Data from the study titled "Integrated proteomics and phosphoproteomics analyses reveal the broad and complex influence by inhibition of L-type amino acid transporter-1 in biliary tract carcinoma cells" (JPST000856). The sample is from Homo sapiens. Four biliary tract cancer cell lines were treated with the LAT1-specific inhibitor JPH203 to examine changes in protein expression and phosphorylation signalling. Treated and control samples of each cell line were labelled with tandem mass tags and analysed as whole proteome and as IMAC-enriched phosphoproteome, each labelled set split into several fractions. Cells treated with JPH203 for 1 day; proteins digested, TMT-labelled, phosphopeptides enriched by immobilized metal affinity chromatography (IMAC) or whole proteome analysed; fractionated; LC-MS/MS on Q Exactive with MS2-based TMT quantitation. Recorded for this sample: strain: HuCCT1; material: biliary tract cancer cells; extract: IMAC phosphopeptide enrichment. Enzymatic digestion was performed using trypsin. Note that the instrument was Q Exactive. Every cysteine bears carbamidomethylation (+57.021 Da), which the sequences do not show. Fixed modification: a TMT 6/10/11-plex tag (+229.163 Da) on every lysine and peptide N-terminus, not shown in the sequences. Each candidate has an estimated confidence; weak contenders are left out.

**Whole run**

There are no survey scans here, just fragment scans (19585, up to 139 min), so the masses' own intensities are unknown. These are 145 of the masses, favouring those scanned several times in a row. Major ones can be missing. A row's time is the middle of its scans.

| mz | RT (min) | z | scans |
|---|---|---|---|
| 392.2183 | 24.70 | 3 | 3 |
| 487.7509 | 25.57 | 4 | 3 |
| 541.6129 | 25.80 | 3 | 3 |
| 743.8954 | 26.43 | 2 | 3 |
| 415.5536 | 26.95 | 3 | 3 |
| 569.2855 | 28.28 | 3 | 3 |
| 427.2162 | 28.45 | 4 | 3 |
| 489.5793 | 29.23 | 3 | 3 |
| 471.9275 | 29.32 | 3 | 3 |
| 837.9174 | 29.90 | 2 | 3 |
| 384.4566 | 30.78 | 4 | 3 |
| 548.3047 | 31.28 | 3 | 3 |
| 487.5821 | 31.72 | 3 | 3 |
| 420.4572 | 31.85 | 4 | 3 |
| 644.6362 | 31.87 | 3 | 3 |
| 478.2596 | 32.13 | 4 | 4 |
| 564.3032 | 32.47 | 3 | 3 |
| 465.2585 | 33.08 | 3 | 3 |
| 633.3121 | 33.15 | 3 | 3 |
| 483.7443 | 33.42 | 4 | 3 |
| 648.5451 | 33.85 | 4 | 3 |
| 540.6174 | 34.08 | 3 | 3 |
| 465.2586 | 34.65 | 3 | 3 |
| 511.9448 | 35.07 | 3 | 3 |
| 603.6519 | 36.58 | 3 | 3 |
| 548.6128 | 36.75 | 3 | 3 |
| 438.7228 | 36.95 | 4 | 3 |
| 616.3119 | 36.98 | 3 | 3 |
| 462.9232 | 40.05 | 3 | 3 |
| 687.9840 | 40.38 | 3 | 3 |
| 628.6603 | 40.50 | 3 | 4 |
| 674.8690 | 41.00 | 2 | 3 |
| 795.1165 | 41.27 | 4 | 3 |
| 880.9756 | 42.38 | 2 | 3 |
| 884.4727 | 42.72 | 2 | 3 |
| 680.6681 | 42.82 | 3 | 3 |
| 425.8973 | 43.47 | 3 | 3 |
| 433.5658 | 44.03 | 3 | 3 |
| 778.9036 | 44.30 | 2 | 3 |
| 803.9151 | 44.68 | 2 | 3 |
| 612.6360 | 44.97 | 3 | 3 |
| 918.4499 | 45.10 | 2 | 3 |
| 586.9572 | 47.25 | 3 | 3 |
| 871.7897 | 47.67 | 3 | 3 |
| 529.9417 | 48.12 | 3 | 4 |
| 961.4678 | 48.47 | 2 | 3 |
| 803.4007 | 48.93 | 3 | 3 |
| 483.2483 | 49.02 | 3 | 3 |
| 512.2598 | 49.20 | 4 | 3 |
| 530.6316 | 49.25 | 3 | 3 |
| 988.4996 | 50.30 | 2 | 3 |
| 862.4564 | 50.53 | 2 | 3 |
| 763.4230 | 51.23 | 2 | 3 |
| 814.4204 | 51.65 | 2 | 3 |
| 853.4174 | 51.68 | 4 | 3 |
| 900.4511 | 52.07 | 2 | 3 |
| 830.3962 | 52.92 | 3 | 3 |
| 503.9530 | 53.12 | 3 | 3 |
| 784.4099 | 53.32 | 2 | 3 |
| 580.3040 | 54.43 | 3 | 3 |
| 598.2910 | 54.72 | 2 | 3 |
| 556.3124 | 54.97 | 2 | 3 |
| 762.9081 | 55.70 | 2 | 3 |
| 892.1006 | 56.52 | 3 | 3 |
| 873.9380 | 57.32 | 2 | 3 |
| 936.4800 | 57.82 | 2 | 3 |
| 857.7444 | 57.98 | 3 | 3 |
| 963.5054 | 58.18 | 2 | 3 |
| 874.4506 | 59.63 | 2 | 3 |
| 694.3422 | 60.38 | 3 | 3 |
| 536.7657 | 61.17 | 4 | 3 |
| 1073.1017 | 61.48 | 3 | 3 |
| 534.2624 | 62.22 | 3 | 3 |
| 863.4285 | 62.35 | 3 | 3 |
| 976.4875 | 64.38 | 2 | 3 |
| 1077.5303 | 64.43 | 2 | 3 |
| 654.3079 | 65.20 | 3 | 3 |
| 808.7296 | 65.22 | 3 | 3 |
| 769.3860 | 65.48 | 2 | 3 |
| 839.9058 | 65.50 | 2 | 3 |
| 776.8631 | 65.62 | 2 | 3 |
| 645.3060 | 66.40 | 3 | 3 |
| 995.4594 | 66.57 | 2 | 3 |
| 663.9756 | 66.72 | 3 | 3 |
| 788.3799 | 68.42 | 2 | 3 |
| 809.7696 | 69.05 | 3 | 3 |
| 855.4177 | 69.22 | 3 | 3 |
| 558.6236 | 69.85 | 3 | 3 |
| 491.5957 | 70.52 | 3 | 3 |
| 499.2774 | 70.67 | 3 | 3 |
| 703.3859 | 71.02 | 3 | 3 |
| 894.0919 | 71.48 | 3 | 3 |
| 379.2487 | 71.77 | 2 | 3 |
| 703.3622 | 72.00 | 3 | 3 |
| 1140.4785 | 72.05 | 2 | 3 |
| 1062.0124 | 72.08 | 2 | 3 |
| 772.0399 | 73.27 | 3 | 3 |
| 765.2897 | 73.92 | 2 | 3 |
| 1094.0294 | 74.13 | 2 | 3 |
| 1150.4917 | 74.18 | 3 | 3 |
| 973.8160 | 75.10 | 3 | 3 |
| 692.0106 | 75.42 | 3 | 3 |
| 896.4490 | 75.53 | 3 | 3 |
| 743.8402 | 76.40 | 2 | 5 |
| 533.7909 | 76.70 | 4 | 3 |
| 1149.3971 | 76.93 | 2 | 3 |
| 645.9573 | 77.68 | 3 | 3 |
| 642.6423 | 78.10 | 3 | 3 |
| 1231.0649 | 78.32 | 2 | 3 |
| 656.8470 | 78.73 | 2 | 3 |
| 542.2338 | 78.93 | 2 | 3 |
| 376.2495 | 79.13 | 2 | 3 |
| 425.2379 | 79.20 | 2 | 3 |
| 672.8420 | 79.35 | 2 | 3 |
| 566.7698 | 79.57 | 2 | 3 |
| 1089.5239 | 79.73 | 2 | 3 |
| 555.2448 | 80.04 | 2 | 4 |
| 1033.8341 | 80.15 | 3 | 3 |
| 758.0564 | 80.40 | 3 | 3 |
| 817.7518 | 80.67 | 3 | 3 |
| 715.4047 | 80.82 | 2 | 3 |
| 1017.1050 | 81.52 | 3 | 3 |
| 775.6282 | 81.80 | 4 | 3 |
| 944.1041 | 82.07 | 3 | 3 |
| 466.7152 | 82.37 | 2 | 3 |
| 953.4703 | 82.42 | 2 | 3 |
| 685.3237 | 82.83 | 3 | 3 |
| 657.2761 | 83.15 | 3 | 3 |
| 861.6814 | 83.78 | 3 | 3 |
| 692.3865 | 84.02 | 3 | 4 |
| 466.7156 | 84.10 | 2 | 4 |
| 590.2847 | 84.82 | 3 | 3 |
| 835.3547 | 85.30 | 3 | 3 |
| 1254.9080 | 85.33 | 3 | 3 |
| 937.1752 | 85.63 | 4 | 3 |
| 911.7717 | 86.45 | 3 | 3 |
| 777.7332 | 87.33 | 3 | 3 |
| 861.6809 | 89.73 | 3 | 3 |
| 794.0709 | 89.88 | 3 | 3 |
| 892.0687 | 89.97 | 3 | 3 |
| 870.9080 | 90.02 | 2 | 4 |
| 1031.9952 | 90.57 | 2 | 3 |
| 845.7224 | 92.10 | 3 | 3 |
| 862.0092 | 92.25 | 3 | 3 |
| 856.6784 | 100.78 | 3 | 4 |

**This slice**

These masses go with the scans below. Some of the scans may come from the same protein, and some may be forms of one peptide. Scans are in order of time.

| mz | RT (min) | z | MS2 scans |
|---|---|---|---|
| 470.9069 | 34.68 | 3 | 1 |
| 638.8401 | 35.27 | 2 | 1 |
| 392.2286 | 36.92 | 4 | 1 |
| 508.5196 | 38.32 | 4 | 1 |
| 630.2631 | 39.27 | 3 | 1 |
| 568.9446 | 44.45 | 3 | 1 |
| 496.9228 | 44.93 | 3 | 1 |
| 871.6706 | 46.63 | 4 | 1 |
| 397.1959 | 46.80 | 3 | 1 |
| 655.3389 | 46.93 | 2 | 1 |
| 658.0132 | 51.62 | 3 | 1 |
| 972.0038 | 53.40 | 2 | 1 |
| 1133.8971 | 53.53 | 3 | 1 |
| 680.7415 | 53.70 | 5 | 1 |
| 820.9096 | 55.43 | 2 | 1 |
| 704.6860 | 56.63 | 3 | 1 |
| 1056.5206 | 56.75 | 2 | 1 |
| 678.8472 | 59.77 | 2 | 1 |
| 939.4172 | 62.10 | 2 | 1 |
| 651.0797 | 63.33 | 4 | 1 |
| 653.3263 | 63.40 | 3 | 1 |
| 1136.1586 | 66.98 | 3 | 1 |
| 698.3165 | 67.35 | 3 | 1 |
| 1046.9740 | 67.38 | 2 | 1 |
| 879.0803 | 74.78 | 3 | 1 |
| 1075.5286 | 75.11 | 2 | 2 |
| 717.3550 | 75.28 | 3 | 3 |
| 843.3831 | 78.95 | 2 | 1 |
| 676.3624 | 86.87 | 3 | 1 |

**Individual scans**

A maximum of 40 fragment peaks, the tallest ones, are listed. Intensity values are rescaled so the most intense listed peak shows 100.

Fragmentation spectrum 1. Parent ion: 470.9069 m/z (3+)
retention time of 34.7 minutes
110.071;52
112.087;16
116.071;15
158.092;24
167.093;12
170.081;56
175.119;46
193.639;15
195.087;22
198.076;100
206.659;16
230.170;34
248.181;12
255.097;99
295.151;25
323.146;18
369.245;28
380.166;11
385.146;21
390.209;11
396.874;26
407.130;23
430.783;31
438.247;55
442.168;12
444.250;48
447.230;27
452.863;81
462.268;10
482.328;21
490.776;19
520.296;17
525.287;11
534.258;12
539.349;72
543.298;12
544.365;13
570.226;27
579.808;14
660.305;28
Labelled peaks: 175.119 y1 +R, 390.209 y4 +GSA, 447.230 y5 +G, 534.258 y6 +S, 193.639 b1²⁺ +R, 158.092 y1-NH3, 660.305 y8-H3PO4, 482.328 b2-NH3, 539.349 b3-NH3, 462.268 b8-H3PO4²⁺, 490.776 b9-H3PO4²⁺, 438.247 parent-H3PO4³⁺, 112.087 imm(R-NH3), 230.170 whole tag
Potential peptides: {"RLGPGS[Phospho]SGGSAR": "85%", "RLGPGSS[Phospho]GGSAR": "15%"}
The peaks do not settle the modification site.

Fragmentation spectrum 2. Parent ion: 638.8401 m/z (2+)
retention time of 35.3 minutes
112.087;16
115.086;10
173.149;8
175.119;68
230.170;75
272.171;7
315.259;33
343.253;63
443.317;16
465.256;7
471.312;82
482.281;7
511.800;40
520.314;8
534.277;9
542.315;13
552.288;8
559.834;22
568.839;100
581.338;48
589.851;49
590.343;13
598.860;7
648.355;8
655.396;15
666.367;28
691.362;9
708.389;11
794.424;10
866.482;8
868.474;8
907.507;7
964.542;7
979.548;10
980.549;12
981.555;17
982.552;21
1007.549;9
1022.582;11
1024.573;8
Labelled peaks: 175.119 y1 +R, 542.315 y4 +PNR, 343.253 b1 +L, 471.312 b2 +Q, 708.389 y6-H3PO4, 315.259 a1, 443.317 a2, 589.851 parent-H3PO4²⁺, 112.087 imm(R-NH3), 230.170 whole tag
Potential peptides: {"LQPS[Phospho]PNRR": "99%"}

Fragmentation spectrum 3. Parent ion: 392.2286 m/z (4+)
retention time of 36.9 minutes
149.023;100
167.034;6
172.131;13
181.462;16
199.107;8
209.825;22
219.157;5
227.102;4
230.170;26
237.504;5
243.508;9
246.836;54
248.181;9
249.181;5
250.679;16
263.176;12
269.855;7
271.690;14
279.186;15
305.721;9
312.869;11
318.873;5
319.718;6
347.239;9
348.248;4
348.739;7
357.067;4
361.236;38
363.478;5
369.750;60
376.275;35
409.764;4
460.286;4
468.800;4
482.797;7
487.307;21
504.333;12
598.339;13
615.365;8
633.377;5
Labelled peaks: 376.275 y1 +K, 504.333 y2 +Q, 633.377 y3 +E, 271.690 b2²⁺ +RR, 181.462 b2³⁺, 219.157 b3³⁺ +L, 487.307 y2-NH3, 615.365 y3-H2O, 263.176 b2-NH3²⁺, 319.718 b3-NH3²⁺, 369.750 b4-H3PO4²⁺, 482.797 b6-H3PO4²⁺, 230.170 whole tag
Potential peptides: {"RRLT[Phospho]PEQK": "99%"}

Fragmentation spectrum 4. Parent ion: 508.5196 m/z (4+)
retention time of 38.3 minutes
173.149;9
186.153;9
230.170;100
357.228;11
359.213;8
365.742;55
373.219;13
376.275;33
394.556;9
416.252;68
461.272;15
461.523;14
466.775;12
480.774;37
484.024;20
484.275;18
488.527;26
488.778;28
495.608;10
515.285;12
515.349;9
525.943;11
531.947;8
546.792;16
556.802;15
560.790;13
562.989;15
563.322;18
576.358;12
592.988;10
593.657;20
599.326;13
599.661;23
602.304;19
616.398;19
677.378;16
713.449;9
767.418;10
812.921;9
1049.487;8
Labelled peaks: 376.275 y1 +K, 365.742 y4²⁺ +PTR, 359.213 b1 +E, 416.252 b3²⁺ +KD, 480.774 b4²⁺ +E, 560.790 b5²⁺ +C, 515.349 y2-NH3, 616.398 y3-NH3, 713.449 y4-NH3, 357.228 y4-NH3²⁺, 602.304 b6-H3PO4²⁺, 484.024 parent-H3PO4⁴⁺, 230.170 whole tag, 484.275 parent-H3PO4⁴⁺ iso1
Potential peptides: {"EKDECT[Phospho]PTRK": "99%"}

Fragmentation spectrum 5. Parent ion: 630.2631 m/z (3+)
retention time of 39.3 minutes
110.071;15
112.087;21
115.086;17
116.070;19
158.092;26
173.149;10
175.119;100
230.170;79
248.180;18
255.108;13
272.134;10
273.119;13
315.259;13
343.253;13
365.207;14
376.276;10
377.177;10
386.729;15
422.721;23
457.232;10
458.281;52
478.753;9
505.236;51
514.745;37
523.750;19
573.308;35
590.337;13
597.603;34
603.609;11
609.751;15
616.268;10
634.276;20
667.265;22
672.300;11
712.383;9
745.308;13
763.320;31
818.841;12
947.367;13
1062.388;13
Labelled peaks: 175.119 y1 +R, 377.177 y3 +SD, 505.236 y5 +GA, 634.276 y6 +E, 763.320 y7 +E, 343.253 b1 +I, 458.281 b2 +D, 573.308 b3 +D, 365.207 b4²⁺ +R, 422.721 b5²⁺ +D, 158.092 y1-NH3, 272.134 y2-H2O, 273.119 y2-NH3, 616.268 y6-H2O, 745.308 y7-H2O, 947.367 y9-H3PO4, 1062.388 y10-H3PO4, 609.751 y11-H3PO4²⁺, 667.265 y12-H3PO4²⁺, 712.383 b4-NH3, 457.232 b6-H3PO4²⁺, 514.745 b7-H3PO4²⁺, 672.300 b10-H3PO4²⁺, 315.259 a1, 597.603 parent-H3PO4³⁺, 112.087 imm(R-NH3), 230.170 whole tag
Potential peptides: {"IDDRDS[Phospho]DEEGASDR": "99%"}

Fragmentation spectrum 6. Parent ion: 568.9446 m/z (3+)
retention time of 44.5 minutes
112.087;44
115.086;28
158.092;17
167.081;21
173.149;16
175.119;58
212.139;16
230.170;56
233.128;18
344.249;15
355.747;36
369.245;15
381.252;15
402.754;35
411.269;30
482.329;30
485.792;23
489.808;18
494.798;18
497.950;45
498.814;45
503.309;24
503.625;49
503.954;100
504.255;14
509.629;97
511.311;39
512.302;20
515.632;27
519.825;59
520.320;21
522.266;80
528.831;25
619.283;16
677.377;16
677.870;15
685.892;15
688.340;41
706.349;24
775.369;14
Labelled peaks: 175.119 y1 +R, 522.266 y4 +PYS, 158.092 y1-NH3, 504.255 y4-H2O, 688.340 y6-H3PO4, 482.329 b2-NH3, 411.269 b5-H3PO4²⁺, 112.087 imm(R-NH3), 230.170 whole tag
Potential peptides: {"RLPRS[Phospho]PS[Phospho]PYSR": "70%", "RLPRS[Phospho]PSPYS[Phospho]R": "20%"}
The peaks do not settle the modification site.

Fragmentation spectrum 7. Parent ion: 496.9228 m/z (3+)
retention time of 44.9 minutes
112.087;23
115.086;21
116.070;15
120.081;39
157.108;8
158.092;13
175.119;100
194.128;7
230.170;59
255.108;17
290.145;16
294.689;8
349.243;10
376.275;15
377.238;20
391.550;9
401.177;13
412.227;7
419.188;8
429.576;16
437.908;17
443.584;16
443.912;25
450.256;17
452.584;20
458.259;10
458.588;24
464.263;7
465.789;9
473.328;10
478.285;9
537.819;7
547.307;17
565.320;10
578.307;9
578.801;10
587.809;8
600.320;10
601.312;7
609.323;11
Labelled peaks: 175.119 y1 +R, 290.145 y2 +D, 419.188 y3 +E, 377.238 b1 +F, 478.285 b2 +T, 157.108 y1-H2O, 158.092 y1-NH3, 401.177 y3-H2O, 547.307 b3-H3PO4, 349.243 a1, 464.263 parent-H3PO4³⁺, 112.087 imm(R-NH3), 120.081 imm(F), 230.170 whole tag
Potential peptides: {"FTS[Phospho]IRREDR": "85%"}

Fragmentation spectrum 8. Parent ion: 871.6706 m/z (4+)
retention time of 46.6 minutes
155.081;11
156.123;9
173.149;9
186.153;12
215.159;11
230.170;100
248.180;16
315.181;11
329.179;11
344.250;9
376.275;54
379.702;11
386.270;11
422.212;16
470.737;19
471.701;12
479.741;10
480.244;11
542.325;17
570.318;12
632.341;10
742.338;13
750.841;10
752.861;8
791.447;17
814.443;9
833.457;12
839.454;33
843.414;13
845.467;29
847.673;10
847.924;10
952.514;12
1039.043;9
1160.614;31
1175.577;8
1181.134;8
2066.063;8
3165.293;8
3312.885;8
Labelled peaks: 376.275 y1 +K, 791.447 y6, 1160.614 y10, 952.514 y16²⁺, 386.270 b1 +R, 570.318 b3-H3PO4, 329.179 b4-H3PO4²⁺, 843.414 b6-H3PO4, 422.212 b6-H3PO4²⁺, 470.737 b7-H3PO4²⁺, 230.170 whole tag
Potential peptides: {"RDS[Phospho]SEGPPGSEGDGGGQSKPSNASGGVDK": "60%", "RDSS[Phospho]EGPPGSEGDGGGQSKPSNASGGVDK": "30%"}
The peaks do not settle the modification site.

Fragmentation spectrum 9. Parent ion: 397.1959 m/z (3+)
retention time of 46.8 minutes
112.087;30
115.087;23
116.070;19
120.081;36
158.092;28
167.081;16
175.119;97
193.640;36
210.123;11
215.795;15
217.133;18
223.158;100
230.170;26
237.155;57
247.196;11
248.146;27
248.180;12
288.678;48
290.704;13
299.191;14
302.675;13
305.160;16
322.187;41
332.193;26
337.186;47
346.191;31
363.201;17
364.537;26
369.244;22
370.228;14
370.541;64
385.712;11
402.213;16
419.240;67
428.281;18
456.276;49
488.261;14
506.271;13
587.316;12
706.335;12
Labelled peaks: 175.119 y1 +R, 322.187 y2 +F, 419.240 y3 +P, 210.123 y3²⁺, 193.640 b1²⁺ +R, 237.155 b2²⁺ +S, 302.675 b3²⁺ +M, 158.092 y1-NH3, 305.160 y2-NH3, 402.213 y3-NH3, 488.261 y4-H3PO4, 706.335 y6-H3PO4, 456.276 b2-NH3, 587.316 b3-NH3, 337.186 b4-H3PO4²⁺, 385.712 b5-H3PO4²⁺, 364.537 parent-H3PO4³⁺, 112.087 imm(R-NH3), 120.081 imm(F), 230.170 whole tag
Potential peptides: {"RSMS[Phospho]PFR": "99%"}

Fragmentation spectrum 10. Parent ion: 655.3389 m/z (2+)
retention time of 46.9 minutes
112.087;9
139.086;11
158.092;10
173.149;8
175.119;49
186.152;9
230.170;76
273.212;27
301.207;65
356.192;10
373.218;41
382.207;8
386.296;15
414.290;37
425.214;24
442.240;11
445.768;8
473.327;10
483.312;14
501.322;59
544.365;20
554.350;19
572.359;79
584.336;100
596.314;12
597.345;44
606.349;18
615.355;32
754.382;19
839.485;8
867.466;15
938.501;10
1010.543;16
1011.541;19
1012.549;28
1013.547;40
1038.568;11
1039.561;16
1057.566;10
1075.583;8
Labelled peaks: 175.119 y1 +R, 373.218 y3 +PT, 301.207 b1 +A, 414.290 b2 +I, 501.322 b3 +S, 572.359 b4 +A, 158.092 y1-NH3, 356.192 y3-NH3, 442.240 y4-H3PO4, 483.312 b3-H2O, 554.350 b4-H2O, 839.485 b7-H3PO4, 273.212 a1, 386.296 a2, 473.327 a3, 544.365 a4, 606.349 parent-H3PO4²⁺, 112.087 imm(R-NH3), 230.170 whole tag
Potential peptides: {"AISAPTS[Phospho]PTR": "95%"}

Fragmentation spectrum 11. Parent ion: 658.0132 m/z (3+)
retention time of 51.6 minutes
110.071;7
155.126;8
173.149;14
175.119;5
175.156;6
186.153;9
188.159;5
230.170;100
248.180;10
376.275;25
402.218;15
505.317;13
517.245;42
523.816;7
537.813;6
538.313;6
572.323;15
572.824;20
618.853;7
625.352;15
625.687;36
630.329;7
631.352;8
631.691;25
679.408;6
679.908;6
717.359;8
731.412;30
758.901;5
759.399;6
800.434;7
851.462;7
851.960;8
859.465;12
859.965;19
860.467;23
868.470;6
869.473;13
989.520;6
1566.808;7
Labelled peaks: 376.275 y1 +K, 505.317 y2 +E, 731.412 y4 +PE, 402.218 b2 +GD, 517.245 b3 +D, 630.329 b4 +L, 717.359 b5 +S, 537.813 b6²⁺ +K, 800.434 y5-H3PO4, 679.408 y8-H3PO4²⁺, 572.323 b7-H3PO4²⁺, 625.352 parent-H3PO4³⁺, 230.170 whole tag, 538.313 b6²⁺ iso1, 572.824 b7-H3PO4²⁺ iso1, 679.908 y8-H3PO4²⁺ iso1
Potential peptides: {"GDDLSKS[Phospho]PEEK": "99%"}

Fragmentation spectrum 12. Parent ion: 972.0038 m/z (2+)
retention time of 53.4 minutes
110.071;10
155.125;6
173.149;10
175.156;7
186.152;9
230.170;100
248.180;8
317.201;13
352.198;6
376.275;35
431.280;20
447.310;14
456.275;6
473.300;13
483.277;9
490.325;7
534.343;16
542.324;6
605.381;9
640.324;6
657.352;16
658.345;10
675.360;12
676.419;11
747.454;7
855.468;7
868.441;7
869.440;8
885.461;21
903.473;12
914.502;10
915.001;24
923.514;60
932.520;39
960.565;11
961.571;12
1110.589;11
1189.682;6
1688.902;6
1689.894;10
Labelled peaks: 376.275 y1 +K, 447.310 y2 +A, 534.343 y3 +S, 605.381 y4 +A, 676.419 y5 +A, 747.454 y6 +A, 960.565 y8 +VN, 317.201 b1 +S, 473.300 b2 +R, 456.275 b2-NH3, 542.324 b3-H3PO4, 657.352 b4-H3PO4, 885.461 b6-H3PO4, 230.170 whole tag, 961.571 y8 iso1
Potential peptides: {"SRS[Phospho]DIDVNAAASAK": "99%"}

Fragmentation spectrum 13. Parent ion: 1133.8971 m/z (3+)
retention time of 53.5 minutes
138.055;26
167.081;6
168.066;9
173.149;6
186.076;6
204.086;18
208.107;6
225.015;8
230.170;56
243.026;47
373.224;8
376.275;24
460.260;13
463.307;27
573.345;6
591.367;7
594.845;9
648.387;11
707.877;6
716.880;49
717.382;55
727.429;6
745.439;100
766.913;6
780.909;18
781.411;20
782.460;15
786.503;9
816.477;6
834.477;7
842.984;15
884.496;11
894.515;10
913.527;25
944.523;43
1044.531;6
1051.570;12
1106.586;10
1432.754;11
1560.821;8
Labelled peaks: 376.275 y1 +K, 463.307 y2 +S, 591.367 y3 +Q, 648.387 y4 +G, 745.439 y5 +P, 373.224 y5²⁺, 816.477 y6 +A, 913.527 y7 +P, 460.260 b2 +TE, 573.345 b3 +I, 594.845 b6²⁺ +KEE, 1432.754 b8 +ED, 716.880 b8²⁺, 1560.821 b9 +Q, 780.909 b9²⁺, 727.429 y5-H2O, 707.877 b8-H2O²⁺, 1044.531 b15-NH3²⁺, 230.170 whole tag, 717.382 b8²⁺ iso1, 781.411 b9²⁺ iso1
Potential peptides: {"TEIKEEEDQPSTSATQSS[Phospho]PAPGQSK": "55%", "TEIKEEEDQPSTSATQS[Phospho]SPAPGQSK": "15%", "TEIKEEEDQPS[Phospho]TSATQSSPAPGQSK": "5%", "TEIKEEEDQPSTSAT[Phospho]QSSPAPGQSK": "5%"}
The peaks do not settle the modification site.

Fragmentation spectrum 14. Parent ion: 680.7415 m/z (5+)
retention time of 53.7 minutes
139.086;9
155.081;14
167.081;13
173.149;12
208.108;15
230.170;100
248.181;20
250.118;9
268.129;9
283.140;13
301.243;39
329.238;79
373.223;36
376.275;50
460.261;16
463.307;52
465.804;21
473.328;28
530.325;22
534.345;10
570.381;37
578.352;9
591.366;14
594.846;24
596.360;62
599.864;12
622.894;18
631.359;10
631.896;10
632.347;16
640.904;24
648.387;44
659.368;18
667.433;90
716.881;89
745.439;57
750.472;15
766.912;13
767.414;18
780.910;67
Labelled peaks: 376.275 y1 +K, 463.307 y2 +S, 591.366 y3 +Q, 648.387 y4 +G, 745.439 y5 +P, 373.223 y5²⁺, 460.261 b2 +TE, 465.804 b4²⁺ +IK, 530.325 b5²⁺ +E, 594.846 b6²⁺ +E, 659.368 b7²⁺ +E, 716.881 b8²⁺ +D, 780.910 b9²⁺ +Q, 631.359 y4-NH3, 155.081 PG internal, 283.140 PGQ internal, 230.170 whole tag
Potential peptides: {"TEIKEEEDQPSTSATQSS[Phospho]PAPGQSK": "40%", "TEIKEEEDQPSTSATQS[Phospho]SPAPGQSK": "15%", "TEIKEEEDQPSTS[Phospho]ATQSSPAPGQSK": "15%", "TEIKEEEDQPS[Phospho]TSATQSSPAPGQSK": "10%"}
The peaks do not settle the modification site.

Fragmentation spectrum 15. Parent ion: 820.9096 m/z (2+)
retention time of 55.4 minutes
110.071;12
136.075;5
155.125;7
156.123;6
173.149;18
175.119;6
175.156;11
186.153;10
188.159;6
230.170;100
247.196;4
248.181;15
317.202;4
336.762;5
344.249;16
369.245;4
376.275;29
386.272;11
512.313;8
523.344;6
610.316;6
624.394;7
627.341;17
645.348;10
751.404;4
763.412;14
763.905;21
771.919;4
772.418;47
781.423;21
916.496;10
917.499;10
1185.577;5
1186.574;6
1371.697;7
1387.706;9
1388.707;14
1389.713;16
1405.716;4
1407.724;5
Labelled peaks: 376.275 y1 +K, 523.344 y2 +F, 624.394 y3 +T, 916.496 y5 +YE, 386.272 b1 +R, 512.313 b3-H3PO4, 627.341 b4-H3PO4, 771.919 parent-H3PO4²⁺, 136.075 imm(Y), 230.170 whole tag, 917.499 y5 iso1
Potential peptides: {"RGS[Phospho]DYETFK": "90%", "RGSDY[Phospho]ETFK": "10%"}
The peaks do not settle the modification site.

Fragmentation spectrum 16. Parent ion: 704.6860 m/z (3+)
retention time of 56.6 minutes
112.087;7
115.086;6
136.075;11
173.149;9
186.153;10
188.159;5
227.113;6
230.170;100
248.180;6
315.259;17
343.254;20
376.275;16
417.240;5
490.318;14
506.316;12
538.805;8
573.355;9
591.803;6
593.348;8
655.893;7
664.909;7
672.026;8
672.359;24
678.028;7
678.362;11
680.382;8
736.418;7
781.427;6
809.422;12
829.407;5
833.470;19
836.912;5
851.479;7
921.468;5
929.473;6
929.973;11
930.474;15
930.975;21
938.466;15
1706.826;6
Labelled peaks: 376.275 y1 +K, 490.318 y2 +N, 343.254 b1 +L, 506.316 b2 +Y, 593.348 b3 +S, 680.382 b4 +S, 809.422 b5 +E, 938.466 b6 +E, 573.355 y3-H3PO4, 736.418 y4-H3PO4, 833.470 y5-H3PO4, 417.240 y5-H3PO4²⁺, 538.805 y7-H3PO4²⁺, 315.259 a1, 781.427 a5, 672.026 parent-H3PO4³⁺, 112.087 imm(R-NH3), 136.075 imm(Y), 230.170 whole tag
Potential peptides: {"LYSSEESRPYT[Phospho]NK": "95%"}

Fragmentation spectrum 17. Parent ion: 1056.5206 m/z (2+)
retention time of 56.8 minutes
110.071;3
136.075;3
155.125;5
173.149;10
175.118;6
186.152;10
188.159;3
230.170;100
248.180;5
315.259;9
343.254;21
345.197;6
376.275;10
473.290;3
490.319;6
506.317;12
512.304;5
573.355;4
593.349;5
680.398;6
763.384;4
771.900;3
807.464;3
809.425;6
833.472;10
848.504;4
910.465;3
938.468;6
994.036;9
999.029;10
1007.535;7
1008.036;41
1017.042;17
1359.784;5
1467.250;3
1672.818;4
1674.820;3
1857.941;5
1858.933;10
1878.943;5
The same neutral mass as scan 16, in a different charge state and at about the same time. The peaks in common include scan 16's b1, b2, b3, b5, b6, y1 and y2.
Labelled peaks: 376.275 y1 +K, 490.319 y2 +N, 343.254 b1 +L, 506.317 b2 +Y, 593.349 b3 +S, 809.425 b5 +SE, 938.468 b6 +E, 473.290 y2-NH3, 573.355 y3-H3PO4, 833.472 y5-H3PO4, 315.259 a1, 910.465 a6, 1007.535 parent-H3PO4²⁺, 136.075 imm(Y), 230.170 whole tag
Potential peptides: {"LYSSEESRPYT[Phospho]NK": "90%", "LYSSEES[Phospho]RPYTNK": "10%"}
The peaks do not settle the modification site.

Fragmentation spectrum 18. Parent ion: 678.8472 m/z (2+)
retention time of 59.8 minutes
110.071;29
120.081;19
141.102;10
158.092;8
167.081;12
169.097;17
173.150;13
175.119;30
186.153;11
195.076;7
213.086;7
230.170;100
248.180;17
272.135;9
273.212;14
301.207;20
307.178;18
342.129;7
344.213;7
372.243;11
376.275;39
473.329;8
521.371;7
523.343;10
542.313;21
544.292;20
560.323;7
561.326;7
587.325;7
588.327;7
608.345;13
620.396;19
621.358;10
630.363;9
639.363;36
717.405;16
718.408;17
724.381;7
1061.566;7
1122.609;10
Labelled peaks: 175.119 y1 +R, 717.405 y6, 301.207 b1 +A, 372.243 b2 +A, 158.092 y1-NH3, 272.135 y2-NH3, 542.313 b4-H3PO4, 639.363 b5-H3PO4, 273.212 a1, 120.081 imm(F), 230.170 whole tag
Potential peptides: {"AATS[Phospho]PALFNR": "90%", "AAT[Phospho]SPALFNR": "10%"}
The peaks do not settle the modification site.

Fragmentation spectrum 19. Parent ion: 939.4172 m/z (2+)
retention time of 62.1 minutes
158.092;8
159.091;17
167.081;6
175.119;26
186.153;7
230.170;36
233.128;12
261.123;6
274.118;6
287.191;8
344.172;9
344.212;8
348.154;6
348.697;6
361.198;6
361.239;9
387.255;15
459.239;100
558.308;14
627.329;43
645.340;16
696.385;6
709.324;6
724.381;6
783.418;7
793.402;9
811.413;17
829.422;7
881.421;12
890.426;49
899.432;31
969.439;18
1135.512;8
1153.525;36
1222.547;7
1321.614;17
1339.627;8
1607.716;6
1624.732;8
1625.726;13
Labelled peaks: 175.119 y1 +R, 361.198 y2 +W, 709.324 y6, 969.439 y8 +PY, 1153.525 y10 +PS, 287.191 b1 +G, 344.212 b2 +G, 459.239 b3 +D, 558.308 b4 +V, 158.092 y1-NH3, 344.172 y2-NH3, 1135.512 y10-H2O, 1222.547 y11-H3PO4, 1321.614 y12-H3PO4, 627.329 b5-H3PO4, 724.381 b6-H3PO4, 811.413 b7-H3PO4, 890.426 parent-H3PO4²⁺, 233.128 PY-CO internal, 261.123 PY internal, 274.118 SW internal, 348.154 SPY internal, 159.091 imm(W), 230.170 whole tag
Potential peptides: {"GGDVS[Phospho]PSPYSSSSWR": "55%", "GGDVSPS[Phospho]PYSSSSWR": "45%"}
The peaks do not settle the modification site.

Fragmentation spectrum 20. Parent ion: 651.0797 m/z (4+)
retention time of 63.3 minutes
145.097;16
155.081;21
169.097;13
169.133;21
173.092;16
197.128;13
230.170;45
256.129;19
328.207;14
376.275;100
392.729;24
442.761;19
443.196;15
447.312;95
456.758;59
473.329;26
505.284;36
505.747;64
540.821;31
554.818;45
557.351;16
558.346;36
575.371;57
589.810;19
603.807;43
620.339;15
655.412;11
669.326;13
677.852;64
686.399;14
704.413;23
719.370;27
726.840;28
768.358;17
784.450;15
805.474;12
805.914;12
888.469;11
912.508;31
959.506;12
Labelled peaks: 376.275 y1 +K, 447.312 y2 +A, 575.371 y3 +Q, 704.413 y4 +E, 505.747 b6²⁺, 603.807 b8²⁺ +PV, 669.326 b9²⁺ +M, 726.840 b10²⁺ +D, 558.346 y3-NH3, 686.399 y4-H2O, 655.412 b4-H3PO4, 328.207 b4-H3PO4²⁺, 784.450 b5-H3PO4, 392.729 b5-H3PO4²⁺, 912.508 b6-H3PO4, 456.758 b6-H3PO4²⁺, 505.284 b7-H3PO4²⁺, 554.818 b8-H3PO4²⁺, 620.339 b9-H3PO4²⁺, 677.852 b10-H3PO4²⁺, 768.358 b11-H2O²⁺, 145.097 TA-CO internal, 155.081 TA-H2O internal, 169.133 PV-CO internal, 173.092 TA internal, 197.128 PV internal, 443.196 PVMD internal, 230.170 whole tag
Potential peptides: {"RSLS[Phospho]EQPVMDTATATEQAK": "75%", "RS[Phospho]LSEQPVMDTATATEQAK": "25%"}
The peaks do not settle the modification site.

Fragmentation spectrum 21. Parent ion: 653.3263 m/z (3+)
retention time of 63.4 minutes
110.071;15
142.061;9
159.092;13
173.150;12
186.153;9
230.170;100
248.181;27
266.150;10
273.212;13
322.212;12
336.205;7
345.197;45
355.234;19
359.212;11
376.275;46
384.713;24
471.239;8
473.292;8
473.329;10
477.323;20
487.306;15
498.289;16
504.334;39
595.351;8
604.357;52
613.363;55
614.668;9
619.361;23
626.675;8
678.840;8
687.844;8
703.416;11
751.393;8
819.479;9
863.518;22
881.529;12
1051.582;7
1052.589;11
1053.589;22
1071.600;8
Labelled peaks: 376.275 y1 +K, 504.334 y2 +Q, 619.361 y3 +D, 819.479 y5 +SL, 359.212 b1 +E, 487.306 y2-NH3, 498.289 b2-NH3, 384.713 b5-H3PO4²⁺, 678.840 b10-H3PO4²⁺, 159.092 imm(W), 230.170 whole tag
Potential peptides: {"ERPSS[Phospho]WSSLDQK": "50%", "ERPS[Phospho]SWSSLDQK": "35%"}
The peaks do not settle the modification site.

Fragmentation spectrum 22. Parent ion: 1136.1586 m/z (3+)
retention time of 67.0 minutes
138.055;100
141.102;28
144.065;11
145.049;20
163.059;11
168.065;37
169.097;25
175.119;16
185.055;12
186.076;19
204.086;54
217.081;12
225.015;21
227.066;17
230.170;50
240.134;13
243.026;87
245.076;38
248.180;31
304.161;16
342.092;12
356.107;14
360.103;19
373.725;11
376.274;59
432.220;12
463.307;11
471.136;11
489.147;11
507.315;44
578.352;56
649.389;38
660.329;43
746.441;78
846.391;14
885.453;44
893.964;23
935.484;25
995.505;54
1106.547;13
Labelled peaks: nothing assigned
Potential peptides: unknown

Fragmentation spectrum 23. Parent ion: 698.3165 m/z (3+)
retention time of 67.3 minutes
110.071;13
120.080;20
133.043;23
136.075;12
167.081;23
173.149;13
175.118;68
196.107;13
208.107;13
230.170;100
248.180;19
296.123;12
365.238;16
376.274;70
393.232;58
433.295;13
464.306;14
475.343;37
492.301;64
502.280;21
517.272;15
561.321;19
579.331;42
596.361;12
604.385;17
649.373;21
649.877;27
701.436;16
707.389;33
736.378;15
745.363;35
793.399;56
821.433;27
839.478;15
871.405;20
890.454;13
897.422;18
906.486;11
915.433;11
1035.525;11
Labelled peaks: 175.118 y1 +R, 517.272 y4 +NID, 745.363 y6 +PM, 393.232 b1 +Y, 492.301 b2 +V, 579.331 b3 +S, 707.389 b4 +Q, 821.433 b5 +N, 915.433 y8-H3PO4, 561.321 b3-H2O, 365.238 a1, 464.306 a2, 133.043 imm(C(cam)), 136.075 imm(Y), 230.170 whole tag
Potential peptides: {"YVSQNCVTS[Phospho]PMNIDR": "75%", "YVSQNCVT[Phospho]SPMNIDR": "20%"}
The peaks do not settle the modification site.

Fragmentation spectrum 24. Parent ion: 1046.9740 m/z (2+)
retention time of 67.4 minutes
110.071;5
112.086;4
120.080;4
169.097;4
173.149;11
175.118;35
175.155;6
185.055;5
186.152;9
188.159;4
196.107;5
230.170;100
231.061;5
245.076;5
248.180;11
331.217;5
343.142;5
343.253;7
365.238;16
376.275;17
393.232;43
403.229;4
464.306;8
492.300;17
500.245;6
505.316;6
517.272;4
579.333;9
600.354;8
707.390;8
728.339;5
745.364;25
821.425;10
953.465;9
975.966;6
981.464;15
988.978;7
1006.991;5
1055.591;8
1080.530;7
Labelled peaks: 175.118 y1 +R, 403.229 y3 +ID, 517.272 y4 +N, 745.364 y6 +PM, 393.232 b1 +Y, 492.300 b2 +V, 579.333 b3 +S, 707.390 b4 +Q, 821.425 b5 +N, 981.464 b6 +C, 1080.530 b7 +V, 500.245 y4-NH3, 728.339 y6-NH3, 365.238 a1, 464.306 a2, 953.465 a6, 343.142 PMN internal, 112.086 imm(R-NH3), 230.170 whole tag
Potential peptides: {"YVSQNCVTS[Phospho]PMNIDR": "90%", "YVSQNCVT[Phospho]SPMNIDR": "10%"}
The peaks do not settle the modification site.

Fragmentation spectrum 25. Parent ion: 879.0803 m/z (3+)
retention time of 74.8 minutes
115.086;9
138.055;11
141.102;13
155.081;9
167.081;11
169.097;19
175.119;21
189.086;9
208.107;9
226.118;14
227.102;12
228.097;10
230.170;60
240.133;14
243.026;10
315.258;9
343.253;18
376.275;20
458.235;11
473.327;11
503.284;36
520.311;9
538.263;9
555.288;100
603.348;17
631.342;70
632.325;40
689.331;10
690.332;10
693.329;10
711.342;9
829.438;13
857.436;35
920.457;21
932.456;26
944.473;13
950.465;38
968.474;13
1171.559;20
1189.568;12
Labelled peaks: 175.119 y1 +R, 458.235 y4 +PGE, 555.288 y5 +P, 968.474 y10, 343.253 b1 +L, 503.284 b2 +C, 632.325 b3 +Q[Deamidated], 857.436 b5 +PQ, 538.263 y5-NH3, 711.342 y7-H2O, 950.465 y10-H2O, 1171.559 b9-H3PO4, 315.258 a1, 829.438 a5, 141.102 PA-CO internal, 155.081 PG internal, 169.097 PA internal, 226.118 PQ internal, 227.102 Q[Deamidated]P internal, 240.133 PAA internal, 230.170 whole tag
Potential peptides: {"LCQ[Deamidated]PQS[Phospho]TGSLLGDPAASSPPGER": "35%", "LCQPQ[Deamidated]S[Phospho]TGSLLGDPAASSPPGER": "35%", "LCQPQSTGSLLGDPAASS[Phospho]PPGER via the M+1 peak": "15%"}

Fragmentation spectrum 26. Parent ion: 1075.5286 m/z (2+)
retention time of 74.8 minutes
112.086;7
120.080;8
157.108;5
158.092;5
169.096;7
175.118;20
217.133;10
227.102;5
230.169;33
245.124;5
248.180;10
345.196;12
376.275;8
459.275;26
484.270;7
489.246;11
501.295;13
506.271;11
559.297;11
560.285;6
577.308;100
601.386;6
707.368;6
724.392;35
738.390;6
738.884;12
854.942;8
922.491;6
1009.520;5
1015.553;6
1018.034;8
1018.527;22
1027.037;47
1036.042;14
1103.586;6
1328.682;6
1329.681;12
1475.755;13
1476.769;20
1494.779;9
Labelled peaks: 175.118 y1 +R, 506.271 y4 +PFS, 577.308 y5 +A, 1015.553 y9, 1328.682 y12 +PES, 345.196 b1 +D, 501.295 b2 +R, 157.108 y1-H2O, 158.092 y1-NH3, 245.124 y2-NH3, 489.246 y4-NH3, 559.297 y5-H2O, 560.285 y5-NH3, 484.270 b2-NH3, 724.392 b5-H3PO4, 1475.755 b12-H3PO4, 738.390 b12-H3PO4²⁺, 169.096 AP internal, 227.102 PE internal, 112.086 imm(R-NH3), 120.080 imm(F), 230.169 whole tag, 1476.769 b12-H3PO4 iso1
Potential peptides: {"DRPGS[Phospho]PESPLLDAPFSR": "85%"}

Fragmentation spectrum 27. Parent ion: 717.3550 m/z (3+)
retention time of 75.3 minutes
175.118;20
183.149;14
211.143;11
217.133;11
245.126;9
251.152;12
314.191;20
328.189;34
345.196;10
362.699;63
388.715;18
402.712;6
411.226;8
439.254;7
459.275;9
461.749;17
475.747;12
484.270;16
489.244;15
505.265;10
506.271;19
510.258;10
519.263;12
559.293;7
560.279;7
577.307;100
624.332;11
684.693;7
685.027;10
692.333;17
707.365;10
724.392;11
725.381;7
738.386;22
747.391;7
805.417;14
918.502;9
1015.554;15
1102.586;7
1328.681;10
The same neutral mass as scan 26, in a different charge state and at about the same time. Shared peaks include that scan's b1, y1, y4, y5, y9 and y12.
Labelled peaks: 175.118 y1 +R, 506.271 y4 +PFS, 577.307 y5 +A, 692.333 y6 +D, 805.417 y7 +L, 918.502 y8 +L, 1015.554 y9 +P, 1102.586 y10 +S, 1328.681 y12 +PE, 345.196 b1 +D, 251.152 b2²⁺ +R, 328.189 b4²⁺ +PG, 245.126 y2-NH3, 489.244 y4-NH3, 559.293 y5-H2O, 560.279 y5-NH3, 484.270 b2-NH3, 724.392 b5-H3PO4, 362.699 b5-H3PO4²⁺, 411.226 b6-H3PO4²⁺, 475.747 b7-H3PO4²⁺, 519.263 b8-H3PO4²⁺, 624.332 b10-H3PO4²⁺, 738.386 b12-H3PO4²⁺, 684.693 parent-H3PO4³⁺, 183.149 PL-CO internal, 211.143 PL internal, 439.254 PLLD internal, 685.027 parent-H3PO4³⁺ iso1
Potential peptides: {"DRPGS[Phospho]PESPLLDAPFSR": "99%"}

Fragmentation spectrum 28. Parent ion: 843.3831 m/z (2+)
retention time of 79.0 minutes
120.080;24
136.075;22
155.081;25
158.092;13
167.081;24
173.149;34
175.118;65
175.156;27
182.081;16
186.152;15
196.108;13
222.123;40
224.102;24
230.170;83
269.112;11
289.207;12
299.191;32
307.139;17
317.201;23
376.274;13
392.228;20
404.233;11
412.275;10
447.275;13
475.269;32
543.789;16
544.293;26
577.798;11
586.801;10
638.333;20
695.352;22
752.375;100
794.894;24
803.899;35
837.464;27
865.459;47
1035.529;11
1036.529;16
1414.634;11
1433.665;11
Labelled peaks: 175.118 y1 +R, 317.201 b1 +S, 158.092 y1-NH3, 412.275 b2-H2O, 289.207 a1, 120.080 imm(F), 136.075 imm(Y), 230.170 whole tag
Potential peptides: {"SLYES[Phospho]FVSSSDR": "25%", "SLY[Phospho]ESFVSSSDR": "20%", "S[Phospho]LYESFVSSSDR": "15%"}
The peaks do not settle the modification site.

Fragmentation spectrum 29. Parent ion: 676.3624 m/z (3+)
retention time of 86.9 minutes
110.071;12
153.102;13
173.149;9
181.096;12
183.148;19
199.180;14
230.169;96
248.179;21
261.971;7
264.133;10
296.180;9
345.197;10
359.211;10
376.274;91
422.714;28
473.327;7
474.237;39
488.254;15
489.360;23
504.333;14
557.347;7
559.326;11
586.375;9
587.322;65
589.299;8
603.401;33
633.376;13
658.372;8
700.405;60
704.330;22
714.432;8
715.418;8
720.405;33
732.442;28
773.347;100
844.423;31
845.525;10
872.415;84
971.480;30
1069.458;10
Labelled peaks: 376.274 y1 +K, 489.360 y2 +L, 603.401 y3 +N, 732.442 y4 +E, 845.525 y5 +I, 359.211 b1 +E, 488.254 b2 +E, 589.299 b3 +T, 704.330 b4 +D, 1069.458 b7 +S[Phospho]VV, 586.375 y3-NH3, 714.432 y4-H2O, 715.418 y4-NH3, 773.347 b5-H3PO4, 872.415 b6-H3PO4, 971.480 b7-H3PO4, 230.169 whole tag
Potential peptides: {"EETDS[Phospho]VVLIENLK": "99%"}

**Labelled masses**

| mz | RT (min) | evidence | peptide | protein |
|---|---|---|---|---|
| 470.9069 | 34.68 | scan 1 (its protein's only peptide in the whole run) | RLGPGS[Phospho]SGGSAR (site uncertain) | TMEM11 (rests on one peptide) |
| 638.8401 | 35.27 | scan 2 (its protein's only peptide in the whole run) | LQPS[Phospho]PNRR | ASAP2 (rests on one peptide) |
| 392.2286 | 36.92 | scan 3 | RRLT[Phospho]PEQK | SHROOM3 |
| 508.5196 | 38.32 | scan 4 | EKDECT[Phospho]PTRK | U2SURP |
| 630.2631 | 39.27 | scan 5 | IDDRDS[Phospho]DEEGASDR | DDX54 (or a close relative) |
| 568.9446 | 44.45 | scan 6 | RLPRS[Phospho]PS[Phospho]PYSR (site uncertain) | CDK13 |
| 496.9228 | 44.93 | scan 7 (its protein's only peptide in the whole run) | FTS[Phospho]IRREDR | CEMIP2 (rests on one peptide) |
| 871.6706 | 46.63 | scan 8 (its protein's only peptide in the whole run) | RDS[Phospho]SEGPPGSEGDGGGQSKPSNASGGVDK (site uncertain) | SNRK (rests on one peptide) |
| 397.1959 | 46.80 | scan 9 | RSMS[Phospho]PFR | PKMYT1 |
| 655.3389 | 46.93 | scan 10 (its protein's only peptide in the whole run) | AISAPTS[Phospho]PTR | MIEF1 (rests on one peptide) |
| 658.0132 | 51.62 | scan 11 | GDDLSKS[Phospho]PEEK | CDK13 |
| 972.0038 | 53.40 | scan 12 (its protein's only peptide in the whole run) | SRS[Phospho]DIDVNAAASAK | CLASP1 (rests on one peptide) |
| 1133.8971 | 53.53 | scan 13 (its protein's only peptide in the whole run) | TEIKEEEDQPSTSATQSS[Phospho]PAPGQSK (site uncertain) | EP300 (rests on one peptide) |
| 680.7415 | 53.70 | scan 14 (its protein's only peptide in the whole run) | TEIKEEEDQPSTSATQSS[Phospho]PAPGQSK (only a guess) | EP300, if the peptide is right (rests on one peptide) |
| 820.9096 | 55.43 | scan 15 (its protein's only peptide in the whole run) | RGS[Phospho]DYETFK (site uncertain) | RETSAT (rests on one peptide) |
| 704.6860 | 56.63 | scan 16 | LYSSEESRPYT[Phospho]NK | CDK13 |
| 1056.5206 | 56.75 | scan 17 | LYSSEESRPYT[Phospho]NK (site uncertain) | CDK13 |
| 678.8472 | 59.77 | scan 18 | AATS[Phospho]PALFNR (site uncertain) | DYNC1H1 |
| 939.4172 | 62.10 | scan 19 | GGDVS[Phospho]PSPYSSSSWR (site uncertain) | CDK13 |
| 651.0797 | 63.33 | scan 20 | RSLS[Phospho]EQPVMDTATATEQAK (site uncertain) | NELFE |
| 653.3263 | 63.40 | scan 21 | ERPSS[Phospho]WSSLDQK (site uncertain) | SHROOM3 |
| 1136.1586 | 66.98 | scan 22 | unlabelled | - |
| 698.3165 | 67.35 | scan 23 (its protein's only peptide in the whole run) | YVSQNCVTS[Phospho]PMNIDR (site uncertain) | EHMT1 (rests on one peptide) |
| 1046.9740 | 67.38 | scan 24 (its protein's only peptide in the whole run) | YVSQNCVTS[Phospho]PMNIDR (site uncertain) | EHMT1 (rests on one peptide) |
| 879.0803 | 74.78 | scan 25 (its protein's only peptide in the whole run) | LCQ[Deamidated]PQS[Phospho]TGSLLGDPAASSPPGER (modification uncertain) | ELL (rests on one peptide) |
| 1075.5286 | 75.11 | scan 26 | DRPGS[Phospho]PESPLLDAPFSR | SHROOM3 |
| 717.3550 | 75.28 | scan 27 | DRPGS[Phospho]PESPLLDAPFSR | SHROOM3 |
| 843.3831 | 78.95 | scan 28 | SLYES[Phospho]FVSSSDR (only a guess) | NELFE, if the peptide is right |
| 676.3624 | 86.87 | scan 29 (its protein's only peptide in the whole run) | EETDS[Phospho]VVLIENLK | IL13RA1 (rests on one peptide) |

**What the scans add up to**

- Scans 3, 21, 26 and 27: 3 peptides of Protein Shroom3 (SHROOM3, Q8TF72). These scans cover residues 399-410, 906-922 and 1009-1016 of its 1996 residues.
- Scans 6, 11, 16, 17 and 19: 4 peptides of Cyclin-dependent kinase 13 (CDK13, Q14004). These scans cover residues 354-364, 379-393, 658-668 and 861-873 of its 1512 residues.